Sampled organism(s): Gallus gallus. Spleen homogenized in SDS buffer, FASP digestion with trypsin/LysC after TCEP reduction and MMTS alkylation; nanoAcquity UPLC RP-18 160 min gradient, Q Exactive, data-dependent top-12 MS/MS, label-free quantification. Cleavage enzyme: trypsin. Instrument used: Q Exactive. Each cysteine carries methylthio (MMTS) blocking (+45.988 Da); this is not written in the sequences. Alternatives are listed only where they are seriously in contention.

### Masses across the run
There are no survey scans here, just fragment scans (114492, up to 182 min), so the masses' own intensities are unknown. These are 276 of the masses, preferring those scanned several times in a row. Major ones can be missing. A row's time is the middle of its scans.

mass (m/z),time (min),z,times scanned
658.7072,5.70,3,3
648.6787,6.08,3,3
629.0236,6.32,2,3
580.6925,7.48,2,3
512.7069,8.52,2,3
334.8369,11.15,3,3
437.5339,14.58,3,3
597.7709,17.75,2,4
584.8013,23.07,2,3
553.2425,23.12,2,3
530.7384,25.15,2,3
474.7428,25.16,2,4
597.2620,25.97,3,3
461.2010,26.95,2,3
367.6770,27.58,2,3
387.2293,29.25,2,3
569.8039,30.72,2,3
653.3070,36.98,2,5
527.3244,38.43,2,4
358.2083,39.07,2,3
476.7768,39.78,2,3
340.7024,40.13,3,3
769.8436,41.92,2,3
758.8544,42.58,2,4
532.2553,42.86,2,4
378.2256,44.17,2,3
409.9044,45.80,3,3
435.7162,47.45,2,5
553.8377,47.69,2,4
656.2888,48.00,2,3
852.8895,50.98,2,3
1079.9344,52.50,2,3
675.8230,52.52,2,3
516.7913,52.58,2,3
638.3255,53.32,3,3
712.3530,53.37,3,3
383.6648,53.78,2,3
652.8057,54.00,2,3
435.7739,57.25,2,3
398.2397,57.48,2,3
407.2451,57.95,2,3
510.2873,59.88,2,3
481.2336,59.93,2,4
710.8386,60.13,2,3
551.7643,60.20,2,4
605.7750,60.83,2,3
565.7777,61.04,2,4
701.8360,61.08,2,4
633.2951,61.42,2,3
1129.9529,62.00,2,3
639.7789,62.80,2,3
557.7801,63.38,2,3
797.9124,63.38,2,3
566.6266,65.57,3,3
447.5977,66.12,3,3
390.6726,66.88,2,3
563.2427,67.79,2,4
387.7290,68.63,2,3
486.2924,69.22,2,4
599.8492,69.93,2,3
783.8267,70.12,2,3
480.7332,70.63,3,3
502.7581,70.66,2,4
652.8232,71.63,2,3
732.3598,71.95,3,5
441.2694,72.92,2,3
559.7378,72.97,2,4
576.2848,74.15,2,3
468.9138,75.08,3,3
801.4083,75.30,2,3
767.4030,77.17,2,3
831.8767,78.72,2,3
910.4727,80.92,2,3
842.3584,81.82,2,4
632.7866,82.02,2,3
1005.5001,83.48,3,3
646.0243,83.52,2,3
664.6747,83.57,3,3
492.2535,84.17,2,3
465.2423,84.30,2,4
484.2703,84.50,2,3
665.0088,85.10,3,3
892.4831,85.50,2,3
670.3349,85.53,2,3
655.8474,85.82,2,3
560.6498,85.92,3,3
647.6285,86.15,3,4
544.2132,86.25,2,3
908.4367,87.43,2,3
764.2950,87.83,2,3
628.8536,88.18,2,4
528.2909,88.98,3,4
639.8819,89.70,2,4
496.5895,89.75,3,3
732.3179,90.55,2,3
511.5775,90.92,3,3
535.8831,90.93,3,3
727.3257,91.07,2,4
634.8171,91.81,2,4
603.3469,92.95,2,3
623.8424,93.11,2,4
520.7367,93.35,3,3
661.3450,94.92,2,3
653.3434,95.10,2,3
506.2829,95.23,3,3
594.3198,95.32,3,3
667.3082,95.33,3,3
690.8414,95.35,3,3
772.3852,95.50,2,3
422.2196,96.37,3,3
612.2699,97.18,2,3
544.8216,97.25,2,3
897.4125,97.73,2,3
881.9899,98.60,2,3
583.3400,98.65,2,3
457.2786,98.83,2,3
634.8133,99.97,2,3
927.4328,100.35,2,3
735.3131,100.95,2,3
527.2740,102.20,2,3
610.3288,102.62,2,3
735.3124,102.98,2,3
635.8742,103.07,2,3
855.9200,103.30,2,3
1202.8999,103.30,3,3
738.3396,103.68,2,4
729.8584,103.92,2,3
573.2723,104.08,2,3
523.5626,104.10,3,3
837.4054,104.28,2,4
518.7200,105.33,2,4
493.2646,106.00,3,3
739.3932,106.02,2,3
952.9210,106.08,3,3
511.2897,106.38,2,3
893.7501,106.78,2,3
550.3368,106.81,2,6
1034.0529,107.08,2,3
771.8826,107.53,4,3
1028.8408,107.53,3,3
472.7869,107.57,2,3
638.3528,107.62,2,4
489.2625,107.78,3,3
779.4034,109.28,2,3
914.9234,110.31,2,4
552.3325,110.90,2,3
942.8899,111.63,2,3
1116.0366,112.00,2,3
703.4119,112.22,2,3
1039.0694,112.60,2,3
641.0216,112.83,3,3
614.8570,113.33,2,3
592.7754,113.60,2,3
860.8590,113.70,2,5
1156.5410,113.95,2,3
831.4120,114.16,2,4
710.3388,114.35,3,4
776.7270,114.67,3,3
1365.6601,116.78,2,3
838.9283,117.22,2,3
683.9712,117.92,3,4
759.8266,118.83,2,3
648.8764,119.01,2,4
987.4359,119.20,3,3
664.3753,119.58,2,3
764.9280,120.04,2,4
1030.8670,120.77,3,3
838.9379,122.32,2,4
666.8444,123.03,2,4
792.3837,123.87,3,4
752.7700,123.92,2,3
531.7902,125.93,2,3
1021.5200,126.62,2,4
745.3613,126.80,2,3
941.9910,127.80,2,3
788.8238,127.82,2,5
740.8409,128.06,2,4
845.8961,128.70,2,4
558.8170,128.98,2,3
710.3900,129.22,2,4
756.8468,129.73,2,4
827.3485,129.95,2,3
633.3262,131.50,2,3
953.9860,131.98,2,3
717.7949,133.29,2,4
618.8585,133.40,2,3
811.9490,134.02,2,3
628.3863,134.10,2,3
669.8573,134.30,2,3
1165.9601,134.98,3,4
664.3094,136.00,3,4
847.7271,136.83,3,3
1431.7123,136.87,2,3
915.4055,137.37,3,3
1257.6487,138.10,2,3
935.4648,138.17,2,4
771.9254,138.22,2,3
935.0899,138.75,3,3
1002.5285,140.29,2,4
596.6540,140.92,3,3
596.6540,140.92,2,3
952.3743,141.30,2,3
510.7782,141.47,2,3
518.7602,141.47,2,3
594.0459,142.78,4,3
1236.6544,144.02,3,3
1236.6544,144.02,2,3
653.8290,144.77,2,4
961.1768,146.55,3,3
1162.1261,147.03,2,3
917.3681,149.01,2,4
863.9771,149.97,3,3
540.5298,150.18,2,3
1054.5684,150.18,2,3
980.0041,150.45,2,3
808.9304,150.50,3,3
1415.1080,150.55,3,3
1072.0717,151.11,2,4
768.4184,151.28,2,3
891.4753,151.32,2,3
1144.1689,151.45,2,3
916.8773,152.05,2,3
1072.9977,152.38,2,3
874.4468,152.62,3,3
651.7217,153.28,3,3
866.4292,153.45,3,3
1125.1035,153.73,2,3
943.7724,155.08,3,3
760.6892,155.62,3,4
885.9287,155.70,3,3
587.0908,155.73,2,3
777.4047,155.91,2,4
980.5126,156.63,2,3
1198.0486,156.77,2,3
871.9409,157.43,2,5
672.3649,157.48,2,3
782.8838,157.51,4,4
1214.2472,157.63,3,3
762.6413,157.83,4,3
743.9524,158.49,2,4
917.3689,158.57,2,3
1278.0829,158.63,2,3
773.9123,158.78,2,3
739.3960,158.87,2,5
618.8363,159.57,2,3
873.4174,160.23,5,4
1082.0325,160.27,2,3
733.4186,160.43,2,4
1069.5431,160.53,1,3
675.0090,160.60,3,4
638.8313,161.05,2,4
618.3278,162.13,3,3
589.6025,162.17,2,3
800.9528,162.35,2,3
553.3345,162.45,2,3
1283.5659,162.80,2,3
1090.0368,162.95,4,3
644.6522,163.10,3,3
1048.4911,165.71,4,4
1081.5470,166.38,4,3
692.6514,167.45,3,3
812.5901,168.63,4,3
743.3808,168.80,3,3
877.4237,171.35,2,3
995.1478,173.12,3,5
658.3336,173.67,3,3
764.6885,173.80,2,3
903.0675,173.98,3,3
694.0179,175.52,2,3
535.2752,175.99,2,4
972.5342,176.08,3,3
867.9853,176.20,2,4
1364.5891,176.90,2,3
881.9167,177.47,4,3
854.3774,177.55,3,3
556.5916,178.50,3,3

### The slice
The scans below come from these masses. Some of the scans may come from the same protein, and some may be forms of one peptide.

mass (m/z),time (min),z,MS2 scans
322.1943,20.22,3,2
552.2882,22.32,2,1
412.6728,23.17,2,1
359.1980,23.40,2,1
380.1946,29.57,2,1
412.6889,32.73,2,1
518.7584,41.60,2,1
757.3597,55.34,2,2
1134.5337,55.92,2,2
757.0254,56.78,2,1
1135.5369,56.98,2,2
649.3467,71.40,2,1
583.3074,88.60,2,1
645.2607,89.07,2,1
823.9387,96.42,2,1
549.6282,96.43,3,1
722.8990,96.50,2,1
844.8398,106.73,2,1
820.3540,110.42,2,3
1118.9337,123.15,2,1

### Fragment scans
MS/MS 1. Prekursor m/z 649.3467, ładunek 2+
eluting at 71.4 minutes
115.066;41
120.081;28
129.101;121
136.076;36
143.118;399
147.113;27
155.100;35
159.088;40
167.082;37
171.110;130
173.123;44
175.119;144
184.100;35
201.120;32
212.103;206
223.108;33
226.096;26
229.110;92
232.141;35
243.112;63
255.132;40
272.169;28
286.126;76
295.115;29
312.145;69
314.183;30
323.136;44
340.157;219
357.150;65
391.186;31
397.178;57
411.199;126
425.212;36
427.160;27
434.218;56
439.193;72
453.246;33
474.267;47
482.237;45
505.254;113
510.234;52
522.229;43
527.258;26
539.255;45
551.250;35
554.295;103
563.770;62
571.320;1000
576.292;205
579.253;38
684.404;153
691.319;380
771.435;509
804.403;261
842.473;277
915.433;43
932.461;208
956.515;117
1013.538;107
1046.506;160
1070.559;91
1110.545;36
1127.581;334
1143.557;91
Fragment ions: 571.320 [y5], 771.435 [y7], 143.118 [a2], 1127.581 [y12], 842.473 [y8], 684.404 [y6], 175.119 [y1], 956.515 [y9], 1013.538 [y10], 554.295 [y5-NH3], 1070.559 [y11], 439.193 [b6-NH3], 510.234 [b7-NH3], 474.267 [y4], 1110.545 [y12-NH3], 527.258 [b7]
First choice: GIGGGNASIPGIER
Posterior probability: 99%
Next best: -
Source protein: Heterogeneous nuclear ribonucleoprotein M (HNRNPM, A0A8V1AIA0)
Apparently also in the isolation window: GVPNQLDAAMAGR (2+), giving 232.141 [y2], 434.218 [y4], 505.254 [y5], 576.292 [y6], 691.319 [y7], 804.403 [y8], 932.461 [y9], 1046.506 [y10], 1143.557 [y11]

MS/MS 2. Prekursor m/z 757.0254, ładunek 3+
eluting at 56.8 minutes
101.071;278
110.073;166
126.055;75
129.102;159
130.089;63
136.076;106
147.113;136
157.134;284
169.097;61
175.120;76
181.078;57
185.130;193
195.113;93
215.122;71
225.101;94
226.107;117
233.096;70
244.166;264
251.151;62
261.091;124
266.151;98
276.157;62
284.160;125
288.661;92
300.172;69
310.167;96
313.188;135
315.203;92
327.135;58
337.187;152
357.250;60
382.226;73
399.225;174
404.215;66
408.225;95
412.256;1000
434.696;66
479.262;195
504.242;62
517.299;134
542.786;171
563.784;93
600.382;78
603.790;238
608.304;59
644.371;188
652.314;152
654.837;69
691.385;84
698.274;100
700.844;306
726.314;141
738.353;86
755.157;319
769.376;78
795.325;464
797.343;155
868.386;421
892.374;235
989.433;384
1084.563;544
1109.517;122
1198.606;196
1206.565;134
Fragment ions: 412.256 [y4], 868.386 [b9], 700.844 [y16 2+], 603.790 [y14 2+], 479.262 [internal PPAAAA], 129.102 [y1-H2O], 797.343 [b8], 337.187 [internal PPAA], 652.314 [y15 2+], 726.314 [b7], 147.113 [y1], 1206.565 [y14], 261.091 [b2], 1109.517 [y13], 266.151 [internal PPA], 408.225 [internal PPAAA], 315.203 [y3], 769.376 [y9], 233.096 [a2], 504.242 [internal PPPPN(deam)]
First choice: MEEPPAAAAPPPPN(deam)GAGGAGDPPAK picked at isotope +1
Posterior probability: 90%
Next best: -
Source protein: Heterogeneous nuclear ribonucleoprotein M (HNRNPM, A0A8V1AIA0)

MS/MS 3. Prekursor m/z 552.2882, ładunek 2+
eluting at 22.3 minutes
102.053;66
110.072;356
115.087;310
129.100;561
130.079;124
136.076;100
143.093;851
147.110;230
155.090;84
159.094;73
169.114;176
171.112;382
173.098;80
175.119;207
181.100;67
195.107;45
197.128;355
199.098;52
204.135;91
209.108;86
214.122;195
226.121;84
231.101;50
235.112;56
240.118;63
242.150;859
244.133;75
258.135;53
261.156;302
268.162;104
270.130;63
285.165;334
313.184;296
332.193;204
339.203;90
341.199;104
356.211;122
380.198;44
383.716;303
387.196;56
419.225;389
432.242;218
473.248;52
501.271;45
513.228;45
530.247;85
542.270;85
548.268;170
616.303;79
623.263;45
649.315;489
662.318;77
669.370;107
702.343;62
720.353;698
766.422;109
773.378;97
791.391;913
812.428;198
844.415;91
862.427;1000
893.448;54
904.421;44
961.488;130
Fragment ions: 862.427 [y10], 791.391 [y9], 242.150 [b3], 720.353 [y8], 649.315 [y7], 419.225 [y5], 171.112 [internal AV], 115.087 [a2], 261.156 [y3], 313.184 [b4], 332.193 [y4], 548.268 [y6], 961.488 [y11], 773.378 [y9-H2O], 844.415 [y10-H2O], 204.135 [y2], 244.133 [y3-NH3], 702.343 [y8-H2O], 387.196 [y9-H2O 2+]
First choice: AAVAAATESAGGK
Posterior probability: 99%
Next best: -
Source protein: Heterogeneous nuclear ribonucleoprotein M (HNRNPM, A0A8V1AIA0)

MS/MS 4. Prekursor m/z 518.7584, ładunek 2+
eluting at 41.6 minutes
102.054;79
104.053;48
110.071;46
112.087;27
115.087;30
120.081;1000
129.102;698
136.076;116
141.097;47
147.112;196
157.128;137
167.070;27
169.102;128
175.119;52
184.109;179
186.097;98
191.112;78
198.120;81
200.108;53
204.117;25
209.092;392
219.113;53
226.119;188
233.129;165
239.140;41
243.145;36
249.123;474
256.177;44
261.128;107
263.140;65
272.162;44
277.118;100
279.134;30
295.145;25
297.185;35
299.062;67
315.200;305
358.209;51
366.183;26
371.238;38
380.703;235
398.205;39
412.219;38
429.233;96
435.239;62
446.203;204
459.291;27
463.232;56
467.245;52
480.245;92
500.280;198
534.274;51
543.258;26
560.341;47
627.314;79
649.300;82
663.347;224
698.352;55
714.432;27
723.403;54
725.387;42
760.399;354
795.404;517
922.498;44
Fragment ions: 120.081 [imm F], 129.102 [y1-H2O], 249.123 [a2], 760.399 [y7], 315.200 [y3], 380.703 [y7 2+], 663.347 [y6], 446.203 [internal PYAN], 500.280 [y5], 147.112 [y1], 136.076 [imm Y], 277.118 [b2], 102.054 [imm E], 412.219 [y4-NH3], 543.258 [internal PYANP]
First choice: FEPYANPAK
Posterior probability: 99%
Next best: -
Source protein: Heterogeneous nuclear ribonucleoprotein M (HNRNPM, A0A8V1AIA0)
Apparently also in the isolation window: NKPAFFADK (2+), giving 243.145 [b2], 480.245 [y4], 627.314 [y5], 698.352 [y6], 795.404 [y7]

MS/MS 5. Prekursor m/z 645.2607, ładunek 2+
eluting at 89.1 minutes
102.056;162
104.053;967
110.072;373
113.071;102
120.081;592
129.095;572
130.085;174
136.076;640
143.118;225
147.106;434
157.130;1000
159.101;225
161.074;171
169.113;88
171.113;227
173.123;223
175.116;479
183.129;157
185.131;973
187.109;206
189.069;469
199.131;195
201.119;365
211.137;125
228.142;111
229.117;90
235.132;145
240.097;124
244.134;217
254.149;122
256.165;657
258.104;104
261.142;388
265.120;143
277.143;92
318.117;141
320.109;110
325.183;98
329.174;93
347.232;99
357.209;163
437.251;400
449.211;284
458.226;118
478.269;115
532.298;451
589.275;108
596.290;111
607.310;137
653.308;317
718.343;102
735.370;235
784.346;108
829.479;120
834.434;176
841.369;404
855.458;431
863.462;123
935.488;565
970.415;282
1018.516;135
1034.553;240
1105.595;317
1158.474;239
Fragment ions: 104.053 [imm M], 120.081 [imm F], 189.069 [b2], 841.369 [y8], 653.308 [y6], 449.211 [y4], 970.415 [y9], 1158.474 [y11], 130.085 [y1-NH3], 161.074 [a2], 102.056 [imm E], 596.290 [y5], 320.109 [b3], 784.346 [y7]
First choice: MGMEGMGFGMNK
Posterior probability: 99%
Next best: -
Source protein: Heterogeneous nuclear ribonucleoprotein M (HNRNPM, A0A8V1AIA0)

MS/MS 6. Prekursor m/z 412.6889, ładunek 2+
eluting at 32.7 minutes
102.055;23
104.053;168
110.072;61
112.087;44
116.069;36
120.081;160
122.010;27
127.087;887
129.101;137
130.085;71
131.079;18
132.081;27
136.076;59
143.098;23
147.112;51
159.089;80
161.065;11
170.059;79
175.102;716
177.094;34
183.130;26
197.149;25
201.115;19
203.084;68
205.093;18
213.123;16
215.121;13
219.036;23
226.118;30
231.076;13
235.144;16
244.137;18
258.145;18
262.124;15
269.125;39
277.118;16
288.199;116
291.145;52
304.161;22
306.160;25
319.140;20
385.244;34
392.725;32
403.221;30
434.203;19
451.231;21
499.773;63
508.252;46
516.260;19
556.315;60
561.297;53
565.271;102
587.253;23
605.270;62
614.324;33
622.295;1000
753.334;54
Fragment ions: 622.295 [y6], 104.053 [imm M], 120.081 [imm F], 565.271 [y5], 203.084 [b2], 605.270 [y6-NH3], 753.334 [y7], 508.252 [y4], 112.087 [imm R-NH3], 102.055 [imm E], 304.161 [y2], 451.231 [y3], 319.140 [internal GGGF], 434.203 [y3-NH3]
First choice: AMGGGFER
Posterior probability: 99%
Next best: -
Source protein: Heterogeneous nuclear ribonucleoprotein M (HNRNPM, A0A8V1AIA0)

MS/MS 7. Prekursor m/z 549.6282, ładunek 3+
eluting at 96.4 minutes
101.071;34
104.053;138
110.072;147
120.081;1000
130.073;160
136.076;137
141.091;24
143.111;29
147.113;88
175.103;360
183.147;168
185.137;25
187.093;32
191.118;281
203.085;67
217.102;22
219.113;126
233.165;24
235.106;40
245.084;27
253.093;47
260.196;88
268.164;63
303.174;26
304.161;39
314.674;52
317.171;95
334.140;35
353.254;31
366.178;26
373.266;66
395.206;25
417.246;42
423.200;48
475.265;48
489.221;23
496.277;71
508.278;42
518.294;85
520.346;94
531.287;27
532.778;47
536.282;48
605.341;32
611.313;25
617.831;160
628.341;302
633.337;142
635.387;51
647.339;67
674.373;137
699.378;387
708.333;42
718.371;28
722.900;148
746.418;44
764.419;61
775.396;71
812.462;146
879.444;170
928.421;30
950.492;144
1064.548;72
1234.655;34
Fragment ions: 699.378 [y6], 628.341 [y5], 617.831 [y11 2+], 722.900 [y13 2+], 110.072 [imm H], 812.462 [y7], 633.337 [internal PLGIDH], 104.053 [imm M], 674.373 [y12 2+], 1064.548 [y9], 496.277 [internal PLGID], 203.085 [b2], 268.164 [internal PLG], 314.674 [y5 2+], 423.200 [internal GIDH], 475.265 [y8 2+], 532.778 [y9 2+], 417.246 [y3], 304.161 [y2], 1234.655 [y11], 531.287 [y4], 366.178 [internal IDH], 611.313 [y5-NH3]
First choice: MAPLGIDHIAPNIER
Posterior probability: 99%
Next best: -
Source protein: Heterogeneous nuclear ribonucleoprotein M (HNRNPM, A0A8V1AIA0)
Apparently also in the isolation window: IAGHAEEYGAETLER (3+), giving 518.294 [y4], 647.339 [y5], 708.333 [b7], 718.371 [y6], 775.396 [y7], 928.421 [b9]

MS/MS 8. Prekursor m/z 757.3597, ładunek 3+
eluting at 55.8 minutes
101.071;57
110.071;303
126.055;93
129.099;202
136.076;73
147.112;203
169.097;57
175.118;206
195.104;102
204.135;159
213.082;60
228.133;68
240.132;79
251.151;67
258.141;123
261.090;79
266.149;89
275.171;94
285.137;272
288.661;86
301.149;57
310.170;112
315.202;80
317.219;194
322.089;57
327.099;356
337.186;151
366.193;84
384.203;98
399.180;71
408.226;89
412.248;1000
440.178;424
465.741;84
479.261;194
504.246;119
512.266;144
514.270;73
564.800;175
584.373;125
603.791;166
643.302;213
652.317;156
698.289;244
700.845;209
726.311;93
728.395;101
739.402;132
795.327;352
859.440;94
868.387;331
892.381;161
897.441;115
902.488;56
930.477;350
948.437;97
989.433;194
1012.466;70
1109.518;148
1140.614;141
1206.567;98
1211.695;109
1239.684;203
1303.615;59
Fragment ions: 412.248 [y4], 868.387 [b9], 643.302 [y15-H2O 2+], 700.845 [y16 2+], 147.112 [y1], 479.261 [internal PPAAAA], 603.791 [y14 2+], 652.317 [y15 2+], 337.186 [internal PPAA], 1109.518 [y13], 504.246 [internal PPPPN(deam)], 897.441 [y11], 1206.567 [y14], 726.311 [b7], 266.149 [internal PPA], 408.226 [internal PPAAA], 315.202 [y3], 261.090 [b2], 240.132 [internal PAA], 1012.466 [y12], 1303.615 [y15]
First choice: MEEPPAAAAPPPPN(deam)GAGGAGDPPAK picked at isotope +2
Posterior probability: 70%
Next best: -
Source protein: Heterogeneous nuclear ribonucleoprotein M (HNRNPM, A0A8V1AIA0), if the peptide is right

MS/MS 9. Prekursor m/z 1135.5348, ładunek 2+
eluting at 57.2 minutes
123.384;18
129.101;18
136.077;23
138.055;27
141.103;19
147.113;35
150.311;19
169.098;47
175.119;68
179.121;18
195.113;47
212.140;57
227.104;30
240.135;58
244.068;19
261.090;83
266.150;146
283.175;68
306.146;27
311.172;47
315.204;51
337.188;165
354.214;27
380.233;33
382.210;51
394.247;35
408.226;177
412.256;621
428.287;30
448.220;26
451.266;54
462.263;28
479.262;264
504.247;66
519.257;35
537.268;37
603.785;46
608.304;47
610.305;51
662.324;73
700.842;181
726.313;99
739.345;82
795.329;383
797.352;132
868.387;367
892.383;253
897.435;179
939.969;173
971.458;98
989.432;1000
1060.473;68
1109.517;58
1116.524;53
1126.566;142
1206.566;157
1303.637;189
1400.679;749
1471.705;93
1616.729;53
Fragment ions: 1400.679 [y16], 412.256 [y4], 868.387 [b9], 479.262 [internal PPAAAA], 1303.637 [y15], 700.842 [y16 2+], 897.435 [y11], 408.226 [internal PPAAA], 939.969 [y22 2+], 337.188 [internal PPAA], 1206.566 [y14], 266.150 [internal PPA], 797.352 [b8], 726.313 [b7], 1471.705 [y17], 261.090 [b2], 504.247 [internal PPPPN(deam)], 240.135 [internal PAA], 1109.517 [y13], 315.204 [y3], 382.210 [internal PAAAA], 169.098 [internal PA], 195.113 [internal PP], 311.172 [internal PAAA], 603.785 [y14 2+], 147.113 [y1], 394.247 [y4-H2O], 227.104 [internal EP], 141.103 [internal PA-CO], 129.101 [y1-H2O]
First choice: MEEPPAAAAPPPPN(deam)GAGGAGDPPAK picked at isotope +2
Posterior probability: 80%
Next best: -
Source protein: Heterogeneous nuclear ribonucleoprotein M (HNRNPM, A0A8V1AIA0), if the peptide is right

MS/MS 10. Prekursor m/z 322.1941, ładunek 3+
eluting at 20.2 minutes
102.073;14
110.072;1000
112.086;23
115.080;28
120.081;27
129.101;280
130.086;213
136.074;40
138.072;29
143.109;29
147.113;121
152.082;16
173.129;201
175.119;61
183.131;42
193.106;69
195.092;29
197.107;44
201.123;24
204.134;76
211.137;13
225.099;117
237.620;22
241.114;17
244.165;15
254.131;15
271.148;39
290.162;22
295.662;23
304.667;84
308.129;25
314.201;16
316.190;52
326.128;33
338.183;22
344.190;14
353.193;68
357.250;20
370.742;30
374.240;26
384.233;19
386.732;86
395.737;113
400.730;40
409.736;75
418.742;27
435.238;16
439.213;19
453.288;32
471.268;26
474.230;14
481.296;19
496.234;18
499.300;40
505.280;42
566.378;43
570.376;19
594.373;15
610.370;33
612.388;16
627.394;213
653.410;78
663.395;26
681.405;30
Fragment ions: 110.072 [imm H], 129.101 [y1-H2O], 130.086 [y1-NH3], 627.394 [y6], 173.129 [internal SL-CO], 147.113 [y1], 225.099 [b2], 304.667 [b6 2+], 409.736 [b8 2+], 353.193 [b7 2+], 316.190 [prec-H2O 3+], 400.730 [b8-H2O 2+], 610.370 [y6-NH3], 370.742 [y7 2+], 201.123 [internal SL], 112.086 [imm R-NH3], 295.662 [b6-H2O 2+], 338.183 [b3], 357.250 [y3], 570.376 [y5], 384.233 [internal LGGR], 314.201 [y6 2+], 344.190 [b7-H2O 2+]
First choice: HSLGGRPLK
Posterior probability: 99%
Next best: -
Source protein: Heterogeneous nuclear ribonucleoprotein M (HNRNPM, A0A8V1AIA0)

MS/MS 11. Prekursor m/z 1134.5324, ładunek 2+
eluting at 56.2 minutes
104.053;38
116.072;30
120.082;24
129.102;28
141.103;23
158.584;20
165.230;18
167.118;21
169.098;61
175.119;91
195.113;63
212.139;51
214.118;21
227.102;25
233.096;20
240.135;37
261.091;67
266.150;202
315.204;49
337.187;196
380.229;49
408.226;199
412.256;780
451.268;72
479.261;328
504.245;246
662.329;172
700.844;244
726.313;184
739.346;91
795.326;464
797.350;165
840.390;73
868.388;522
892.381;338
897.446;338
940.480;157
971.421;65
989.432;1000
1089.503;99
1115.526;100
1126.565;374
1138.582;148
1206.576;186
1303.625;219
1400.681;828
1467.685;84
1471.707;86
Fragment ions: 1400.681 [y16], 412.256 [y4], 868.388 [b9], 897.446 [y11], 479.261 [internal PPAAAA], 504.245 [internal PPPPN(deam)], 700.844 [y16 2+], 1303.625 [y15], 266.150 [internal PPA], 408.226 [internal PPAAA], 337.187 [internal PPAA], 1206.576 [y14], 726.313 [b7], 797.350 [b8], 1471.707 [y17], 840.390 [a9], 261.091 [b2], 195.113 [internal PP], 169.098 [internal PA], 315.204 [y3], 104.053 [imm M], 240.135 [internal PAA], 129.102 [y1-H2O], 227.102 [internal EP], 141.103 [internal PA-CO], 214.118 [internal AAA], 167.118 [internal PP-CO], 233.096 [a2]
First choice: MEEPPAAAAPPPPN(deam)GAGGAGDPPAK
Posterior probability: 85%
Next best: -
Source protein: Heterogeneous nuclear ribonucleoprotein M (HNRNPM, A0A8V1AIA0)

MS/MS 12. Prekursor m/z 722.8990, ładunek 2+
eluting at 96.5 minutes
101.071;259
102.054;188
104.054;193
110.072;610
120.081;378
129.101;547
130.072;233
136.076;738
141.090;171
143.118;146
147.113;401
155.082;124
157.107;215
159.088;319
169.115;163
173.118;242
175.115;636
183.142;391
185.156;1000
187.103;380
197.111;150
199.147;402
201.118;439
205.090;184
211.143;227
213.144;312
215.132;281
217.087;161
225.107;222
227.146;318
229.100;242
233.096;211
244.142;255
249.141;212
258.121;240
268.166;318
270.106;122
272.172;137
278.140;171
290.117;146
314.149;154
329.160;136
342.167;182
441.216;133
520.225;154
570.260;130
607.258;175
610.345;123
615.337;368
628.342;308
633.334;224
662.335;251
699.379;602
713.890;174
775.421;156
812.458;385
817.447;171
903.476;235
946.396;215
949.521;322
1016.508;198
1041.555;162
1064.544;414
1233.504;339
Compared with scan 7, this peptide measures about 202.08 Da lighter. The peaks in common include that scan's y5, y6, y7 and y9.
Fragment ions: 110.072 [imm H], 699.379 [y6], 1064.544 [y9], 812.458 [y7], 949.521 [y8], 268.166 [b3], 628.342 [y5], 211.143 [b2], 633.334 [b6], 157.107 [y1-H2O], 102.054 [imm E], 713.890 [prec-H2O 2+], 817.447 [b8]
First choice: PLGIDHIAPNIER
Posterior probability: 99%
Next best: -
Source protein: Heterogeneous nuclear ribonucleoprotein M (HNRNPM, A0A8V1AIA0)

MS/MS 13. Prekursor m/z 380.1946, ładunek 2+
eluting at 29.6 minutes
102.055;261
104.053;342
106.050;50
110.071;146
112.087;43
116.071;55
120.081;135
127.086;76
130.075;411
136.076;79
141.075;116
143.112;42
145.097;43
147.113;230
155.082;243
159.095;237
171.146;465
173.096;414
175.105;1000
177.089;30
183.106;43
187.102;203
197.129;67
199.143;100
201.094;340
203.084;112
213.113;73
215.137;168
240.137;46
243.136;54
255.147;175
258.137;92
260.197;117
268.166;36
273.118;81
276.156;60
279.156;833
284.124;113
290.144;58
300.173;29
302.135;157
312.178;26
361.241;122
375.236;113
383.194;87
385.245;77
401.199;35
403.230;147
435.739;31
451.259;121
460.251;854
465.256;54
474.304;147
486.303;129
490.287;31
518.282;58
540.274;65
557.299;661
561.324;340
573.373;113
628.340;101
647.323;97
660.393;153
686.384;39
Fragment ions: 460.251 [y4], 279.156 [y5 2+], 557.299 [y5], 104.053 [imm M], 403.230 [y3], 203.084 [b2], 628.340 [y6], 383.194 [internal PGID], 273.118 [y2-NH3], 540.274 [y5-NH3], 290.144 [y2], 112.087 [imm R-NH3], 268.166 [internal PGI]
First choice: MAPGIDR
Posterior probability: 98%
Next best: -
Source protein: Heterogeneous nuclear ribonucleoprotein M (HNRNPM, A0A8V1AIA0)

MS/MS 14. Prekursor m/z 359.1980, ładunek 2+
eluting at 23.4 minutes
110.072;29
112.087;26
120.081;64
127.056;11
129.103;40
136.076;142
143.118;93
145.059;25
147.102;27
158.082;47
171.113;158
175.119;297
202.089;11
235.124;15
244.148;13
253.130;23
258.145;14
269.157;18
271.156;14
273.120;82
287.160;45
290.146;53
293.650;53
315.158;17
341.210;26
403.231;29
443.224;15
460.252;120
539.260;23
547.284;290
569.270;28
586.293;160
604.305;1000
Fragment ions: 604.305 [y6], 175.119 [y1], 547.284 [y5], 586.293 [y6-H2O], 171.113 [b2], 460.252 [y4], 143.118 [a2], 273.120 [y2-NH3], 293.650 [y6-H2O 2+], 290.146 [y2], 403.231 [y3], 112.087 [imm R-NH3], 145.059 [internal GS], 443.224 [y4-NH3], 258.145 [b3]
First choice: IGSGIDR
Posterior probability: 99%
Next best: -
Source protein: Heterogeneous nuclear ribonucleoprotein M (HNRNPM, A0A8V1AIA0)

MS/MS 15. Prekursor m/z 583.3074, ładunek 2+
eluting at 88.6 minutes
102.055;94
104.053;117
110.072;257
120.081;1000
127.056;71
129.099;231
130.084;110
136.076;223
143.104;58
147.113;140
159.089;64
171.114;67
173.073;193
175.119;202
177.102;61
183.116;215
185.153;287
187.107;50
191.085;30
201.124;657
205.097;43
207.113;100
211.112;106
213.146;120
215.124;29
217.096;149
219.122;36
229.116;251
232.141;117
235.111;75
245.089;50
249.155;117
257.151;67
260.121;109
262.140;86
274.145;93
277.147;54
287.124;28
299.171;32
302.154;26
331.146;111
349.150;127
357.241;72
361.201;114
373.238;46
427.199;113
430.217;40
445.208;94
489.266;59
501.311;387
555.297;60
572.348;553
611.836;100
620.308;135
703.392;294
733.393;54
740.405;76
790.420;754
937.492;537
Fragment ions: 120.081 [imm F], 790.420 [y8], 201.124 [a2], 572.348 [y6], 937.492 [y9], 501.311 [y5], 703.392 [y7], 229.116 [b2], 175.119 [y1], 104.053 [imm M], 102.055 [a1], 445.208 [b4-H2O], 299.171 [internal AGAV]
First choice: EVFSMAGAVVR
Posterior probability: 99%
Next best: -
Source protein: Heterogeneous nuclear ribonucleoprotein M (HNRNPM, A0A8V1AIA0)

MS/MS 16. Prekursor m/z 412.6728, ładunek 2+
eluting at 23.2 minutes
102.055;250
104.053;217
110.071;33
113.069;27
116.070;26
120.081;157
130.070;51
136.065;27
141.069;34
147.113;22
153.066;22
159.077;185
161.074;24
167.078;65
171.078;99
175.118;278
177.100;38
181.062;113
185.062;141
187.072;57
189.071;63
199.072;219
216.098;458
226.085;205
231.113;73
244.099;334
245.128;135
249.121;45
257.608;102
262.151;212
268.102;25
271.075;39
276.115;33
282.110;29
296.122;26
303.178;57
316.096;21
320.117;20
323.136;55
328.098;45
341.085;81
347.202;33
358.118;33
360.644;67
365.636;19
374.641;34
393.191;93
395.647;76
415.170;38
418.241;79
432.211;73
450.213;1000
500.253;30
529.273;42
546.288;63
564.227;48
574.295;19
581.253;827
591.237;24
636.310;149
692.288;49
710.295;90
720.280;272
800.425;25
Fragment ions: 450.213 [y4], 581.253 [y5], 216.098 [a2], 175.118 [y1], 102.055 [imm E], 104.053 [imm M], 262.151 [y2], 393.191 [y3], 710.295 [y6], 692.288 [y6-H2O], 564.227 [y5-NH3]
First choice: NEMGMSR
Posterior probability: 99%
Next best: -
Source protein: Heterogeneous nuclear ribonucleoprotein M (HNRNPM, A0A8V1AIA0)

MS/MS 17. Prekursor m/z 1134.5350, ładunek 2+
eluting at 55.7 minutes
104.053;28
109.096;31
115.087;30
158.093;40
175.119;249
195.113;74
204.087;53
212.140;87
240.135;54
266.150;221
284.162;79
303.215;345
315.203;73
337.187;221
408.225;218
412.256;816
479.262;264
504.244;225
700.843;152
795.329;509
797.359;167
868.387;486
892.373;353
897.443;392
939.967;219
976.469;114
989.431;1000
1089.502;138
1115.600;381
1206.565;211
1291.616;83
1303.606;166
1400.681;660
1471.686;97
The same precursor as scan 11. Recurring here: scan 11's b8, b9, y3, y4, y11, y14, y16 and y16 2+.
Fragment ions: 412.256 [y4], 1400.681 [y16], 868.387 [b9], 897.443 [y11], 479.262 [internal PPAAAA], 504.244 [internal PPPPN(deam)], 337.187 [internal PPAA], 266.150 [internal PPA], 939.967 [y22 2+], 408.225 [internal PPAAA], 1206.565 [y14], 797.359 [b8], 700.843 [y16 2+], 195.113 [internal PP], 315.203 [y3], 240.135 [internal PAA], 104.053 [imm M]
First choice: MEEPPAAAAPPPPN(deam)GAGGAGDPPAK
Posterior probability: 90%
Next best: -
Source protein: Heterogeneous nuclear ribonucleoprotein M (HNRNPM, A0A8V1AIA0)

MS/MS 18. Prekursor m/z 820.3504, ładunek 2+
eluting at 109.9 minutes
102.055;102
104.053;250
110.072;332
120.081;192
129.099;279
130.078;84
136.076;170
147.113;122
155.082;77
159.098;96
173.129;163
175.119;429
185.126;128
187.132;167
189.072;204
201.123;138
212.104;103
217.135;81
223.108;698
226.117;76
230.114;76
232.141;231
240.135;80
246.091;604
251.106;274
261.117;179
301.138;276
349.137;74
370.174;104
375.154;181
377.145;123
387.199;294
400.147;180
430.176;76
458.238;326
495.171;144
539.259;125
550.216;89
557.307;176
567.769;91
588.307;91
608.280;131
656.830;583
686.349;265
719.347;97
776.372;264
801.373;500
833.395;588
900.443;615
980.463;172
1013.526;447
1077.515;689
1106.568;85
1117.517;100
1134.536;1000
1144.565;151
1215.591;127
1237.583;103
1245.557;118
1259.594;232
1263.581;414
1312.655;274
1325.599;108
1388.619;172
Fragment ions: 1134.536 [y11], 1077.515 [y10], 246.091 [b3], 833.395 [y8], 175.119 [y1], 1263.581 [y12], 776.372 [y7], 104.053 [imm M], 232.141 [y2], 189.072 [b2], 120.081 [imm F], 980.463 [y9], 539.259 [y10 2+], 1245.557 [y12-H2O], 102.055 [imm E], 1117.517 [y11-NH3], 719.347 [y6], 567.769 [y11 2+], 588.307 [y5]
First choice: MGGMEGPFGGMENIGR
Posterior probability: 90%
Next best: -
Source protein: Heterogeneous nuclear ribonucleoprotein M (HNRNPM, A0A8V1AIA0)

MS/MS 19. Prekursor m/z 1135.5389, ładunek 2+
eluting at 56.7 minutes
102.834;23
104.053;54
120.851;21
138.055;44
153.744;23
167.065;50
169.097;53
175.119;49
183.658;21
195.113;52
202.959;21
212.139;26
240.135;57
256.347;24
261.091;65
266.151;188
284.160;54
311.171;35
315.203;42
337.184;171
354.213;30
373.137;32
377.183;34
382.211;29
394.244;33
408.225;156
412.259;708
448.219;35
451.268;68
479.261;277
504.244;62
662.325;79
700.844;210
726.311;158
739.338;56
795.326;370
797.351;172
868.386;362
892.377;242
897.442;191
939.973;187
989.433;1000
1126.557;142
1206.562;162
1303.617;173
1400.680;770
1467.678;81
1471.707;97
Fragment ions: 1400.680 [y16], 412.259 [y4], 868.386 [b9], 479.261 [internal PPAAAA], 700.844 [y16 2+], 897.442 [y11], 266.151 [internal PPA], 939.973 [y22 2+], 1303.617 [y15], 797.351 [b8], 337.184 [internal PPAA], 1206.562 [y14], 726.311 [b7], 408.225 [internal PPAAA], 1471.707 [y17], 261.091 [b2], 504.244 [internal PPPPN(deam)], 240.135 [internal PAA], 104.053 [imm M], 169.097 [internal PA], 195.113 [internal PP], 315.203 [y3], 311.171 [internal PAAA], 394.244 [y4-H2O], 382.211 [internal PAAAA]
First choice: MEEPPAAAAPPPPN(deam)GAGGAGDPPAK picked at isotope +2
Posterior probability: 90%
Next best: -
Source protein: Heterogeneous nuclear ribonucleoprotein M (HNRNPM, A0A8V1AIA0)

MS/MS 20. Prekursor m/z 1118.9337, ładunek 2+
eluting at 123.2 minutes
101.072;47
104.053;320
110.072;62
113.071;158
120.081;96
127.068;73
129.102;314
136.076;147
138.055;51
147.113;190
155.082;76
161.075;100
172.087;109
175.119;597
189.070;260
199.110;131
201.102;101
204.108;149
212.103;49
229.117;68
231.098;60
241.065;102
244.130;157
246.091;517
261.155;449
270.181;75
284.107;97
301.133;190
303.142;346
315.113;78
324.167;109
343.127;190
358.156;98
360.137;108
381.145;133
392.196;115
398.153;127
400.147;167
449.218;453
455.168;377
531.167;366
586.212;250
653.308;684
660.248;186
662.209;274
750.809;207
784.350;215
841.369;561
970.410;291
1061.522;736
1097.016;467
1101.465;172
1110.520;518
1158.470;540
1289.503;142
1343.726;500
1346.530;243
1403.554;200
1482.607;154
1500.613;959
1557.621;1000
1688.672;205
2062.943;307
Fragment ions: 1557.621 [y16], 1500.613 [y15], 653.308 [y6], 841.369 [y8], 1158.470 [y11], 246.091 [b3], 449.218 [y4], 261.155 [y2], 531.167 [b6-NH3], 104.053 [imm M], 129.102 [y1-H2O], 970.410 [y9], 662.209 [b7-NH3], 189.070 [b2], 1346.530 [y13], 784.350 [y7], 750.809 [y15 2+], 1688.672 [y17], 1403.554 [y14], 147.113 [y1], 1101.465 [y10], 244.130 [y2-NH3], 1482.607 [y15-H2O], 1289.503 [y12], 392.196 [y3], 360.137 [internal GMGN], 161.075 [a2], 120.081 [imm F], 155.082 [internal GP], 212.103 [internal GPG]
First choice: GMGMGNMGPGGMGMEGMGFGMNK picked at isotope +1
Posterior probability: 98%
Next best: -
Source protein: Heterogeneous nuclear ribonucleoprotein M (HNRNPM, A0A8V1AIA0)

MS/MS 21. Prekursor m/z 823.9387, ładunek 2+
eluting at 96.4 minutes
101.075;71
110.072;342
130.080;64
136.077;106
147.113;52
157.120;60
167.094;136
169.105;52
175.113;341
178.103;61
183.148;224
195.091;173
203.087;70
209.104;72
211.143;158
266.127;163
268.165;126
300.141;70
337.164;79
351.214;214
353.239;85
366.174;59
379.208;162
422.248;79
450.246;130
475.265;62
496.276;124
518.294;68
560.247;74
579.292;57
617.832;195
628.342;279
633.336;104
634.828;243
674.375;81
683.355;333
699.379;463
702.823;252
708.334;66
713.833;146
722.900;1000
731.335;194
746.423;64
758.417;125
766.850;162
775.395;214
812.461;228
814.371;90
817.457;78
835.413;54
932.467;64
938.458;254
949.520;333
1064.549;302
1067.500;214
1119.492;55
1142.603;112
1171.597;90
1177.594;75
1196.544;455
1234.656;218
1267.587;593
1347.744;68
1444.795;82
The same neutral mass as scan 7, at another charge and at about the same time. Recurring here: that scan's y6, y7, y8 2+, y9, y11, y11 2+, y12 2+ and y13 2+.
Fragment ions: 722.900 [y13 2+], 699.379 [y6], 110.072 [imm H], 949.520 [y8], 1064.549 [y9], 628.342 [y5], 812.461 [y7], 1234.656 [y11], 617.832 [y11 2+], 268.165 [internal PLG], 758.417 [y14 2+], 496.276 [internal PLGID], 633.336 [internal PLGIDH], 1444.795 [y13], 674.375 [y12 2+], 300.141 [b3], 203.087 [b2], 1347.744 [y12], 475.265 [y8 2+], 835.413 [b8]
First choice: MAPLGIDHIAPNIER
Posterior probability: 99%
Next best: -
Source protein: Heterogeneous nuclear ribonucleoprotein M (HNRNPM, A0A8V1AIA0)
Apparently also in the isolation window: IAGHAEEYGAETLER (2+), giving 379.208 [b4], 450.246 [b5], 518.294 [y4], 579.292 [b6], 708.334 [b7], 775.395 [y7], 938.458 [y8], 1067.500 [y9], 1196.544 [y10], 1267.587 [y11]

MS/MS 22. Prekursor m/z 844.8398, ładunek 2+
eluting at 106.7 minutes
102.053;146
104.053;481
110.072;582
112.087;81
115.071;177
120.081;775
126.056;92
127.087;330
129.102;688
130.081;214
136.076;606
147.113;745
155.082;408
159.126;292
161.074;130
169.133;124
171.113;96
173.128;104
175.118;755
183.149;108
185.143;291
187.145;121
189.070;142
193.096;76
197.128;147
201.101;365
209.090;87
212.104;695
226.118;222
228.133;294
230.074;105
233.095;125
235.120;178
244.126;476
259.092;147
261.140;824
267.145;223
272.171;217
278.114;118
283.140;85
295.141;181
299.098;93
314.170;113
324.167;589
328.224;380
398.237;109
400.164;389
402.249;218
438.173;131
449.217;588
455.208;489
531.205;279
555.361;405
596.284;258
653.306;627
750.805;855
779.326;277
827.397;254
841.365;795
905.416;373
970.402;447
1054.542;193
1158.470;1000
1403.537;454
Against scan 5, the neutral mass is about 399.16 Da heavier. Shared peaks include scan 5's b2, y4, y5, y6, y8, y9 and y11.
Fragment ions: 1158.470 [y11], 750.805 [y15 2+], 841.365 [y8], 120.081 [imm F], 147.113 [y1], 212.104 [internal GPG], 129.102 [y1-H2O], 653.306 [y6], 449.217 [y4], 104.053 [imm M], 244.126 [y2-NH3], 1403.537 [y14], 970.402 [y9], 155.082 [internal GP], 400.164 [b5], 127.087 [internal GP-CO], 531.205 [b6], 779.326 [y16 2+], 596.284 [y5], 189.070 [b2], 161.074 [a2]
First choice: MGPGGMGMEGMGFGMNK
Posterior probability: 99%
Next best: -
Source protein: Heterogeneous nuclear ribonucleoprotein M (HNRNPM, A0A8V1AIA0)

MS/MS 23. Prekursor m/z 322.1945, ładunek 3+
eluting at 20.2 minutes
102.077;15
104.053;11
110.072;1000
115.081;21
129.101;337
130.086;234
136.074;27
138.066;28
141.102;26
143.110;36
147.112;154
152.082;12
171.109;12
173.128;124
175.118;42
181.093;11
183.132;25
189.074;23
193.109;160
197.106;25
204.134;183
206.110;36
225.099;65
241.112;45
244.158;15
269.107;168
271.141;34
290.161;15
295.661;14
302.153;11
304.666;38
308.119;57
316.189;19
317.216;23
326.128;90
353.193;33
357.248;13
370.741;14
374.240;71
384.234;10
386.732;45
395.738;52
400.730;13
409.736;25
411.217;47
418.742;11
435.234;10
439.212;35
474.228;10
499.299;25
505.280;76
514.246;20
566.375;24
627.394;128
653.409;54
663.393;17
Same precursor as scan 10 and at about the same time. Recurring here: that scan's b2, b6 2+, b7 2+, b8 2+, y1, y3, y6 and y7 2+.
Fragment ions: 110.072 [imm H], 129.101 [y1-H2O], 130.086 [y1-NH3], 147.112 [y1], 627.394 [y6], 225.099 [b2], 304.666 [b6 2+], 353.193 [b7 2+], 409.736 [b8 2+], 316.189 [prec-H2O 3+], 295.661 [b6-H2O 2+], 370.741 [y7 2+], 357.248 [y3], 400.730 [b8-H2O 2+], 384.234 [internal LGGR]
First choice: HSLGGRPLK
Posterior probability: 99%
Next best: -
Source protein: Heterogeneous nuclear ribonucleoprotein M (HNRNPM, A0A8V1AIA0)

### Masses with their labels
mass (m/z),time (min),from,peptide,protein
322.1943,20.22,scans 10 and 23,HSLGGRPLK,HNRNPM
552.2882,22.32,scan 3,AAVAAATESAGGK,HNRNPM
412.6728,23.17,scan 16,NEMGMSR,HNRNPM
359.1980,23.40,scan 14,IGSGIDR,HNRNPM
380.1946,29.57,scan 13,MAPGIDR,HNRNPM
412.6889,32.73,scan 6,AMGGGFER,HNRNPM
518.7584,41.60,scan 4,FEPYANPAK,HNRNPM
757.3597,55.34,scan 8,MEEPPAAAAPPPPN(deam)GAGGAGDPPAK picked at isotope +2 (uncertain),"HNRNPM, if the peptide is right"
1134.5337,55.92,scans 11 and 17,MEEPPAAAAPPPPN(deam)GAGGAGDPPAK,HNRNPM
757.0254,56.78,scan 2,MEEPPAAAAPPPPN(deam)GAGGAGDPPAK picked at isotope +1,HNRNPM
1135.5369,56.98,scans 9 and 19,MEEPPAAAAPPPPN(deam)GAGGAGDPPAK picked at isotope +2,HNRNPM
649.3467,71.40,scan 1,GIGGGNASIPGIER,HNRNPM
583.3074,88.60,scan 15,EVFSMAGAVVR,HNRNPM
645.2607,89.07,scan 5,MGMEGMGFGMNK,HNRNPM
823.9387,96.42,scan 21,MAPLGIDHIAPNIER,HNRNPM
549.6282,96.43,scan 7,MAPLGIDHIAPNIER,HNRNPM
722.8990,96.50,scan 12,PLGIDHIAPNIER,HNRNPM
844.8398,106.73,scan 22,MGPGGMGMEGMGFGMNK,HNRNPM
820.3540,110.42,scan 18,MGGMEGPFGGMENIGR,HNRNPM
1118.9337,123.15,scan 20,GMGMGNMGPGGMGMEGMGFGMNK picked at isotope +1,HNRNPM

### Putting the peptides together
- Scans 1, 2, 3, 4, 5, 6, 7, 10, 11, 12, 13, 14, 15, 16, 17, 18, 19, 20, 21, 22 and 23: 16 peptides of Heterogeneous nuclear ribonucleoprotein M (HNRNPM, A0A8V1AIA0). These scans cover residues 5-42, 66-74, 140-148, 257-267, 358-396, 412-419, 424-430, 439-459 and 499-520 of its 772 residues. Scans 8 and 9 may belong here too.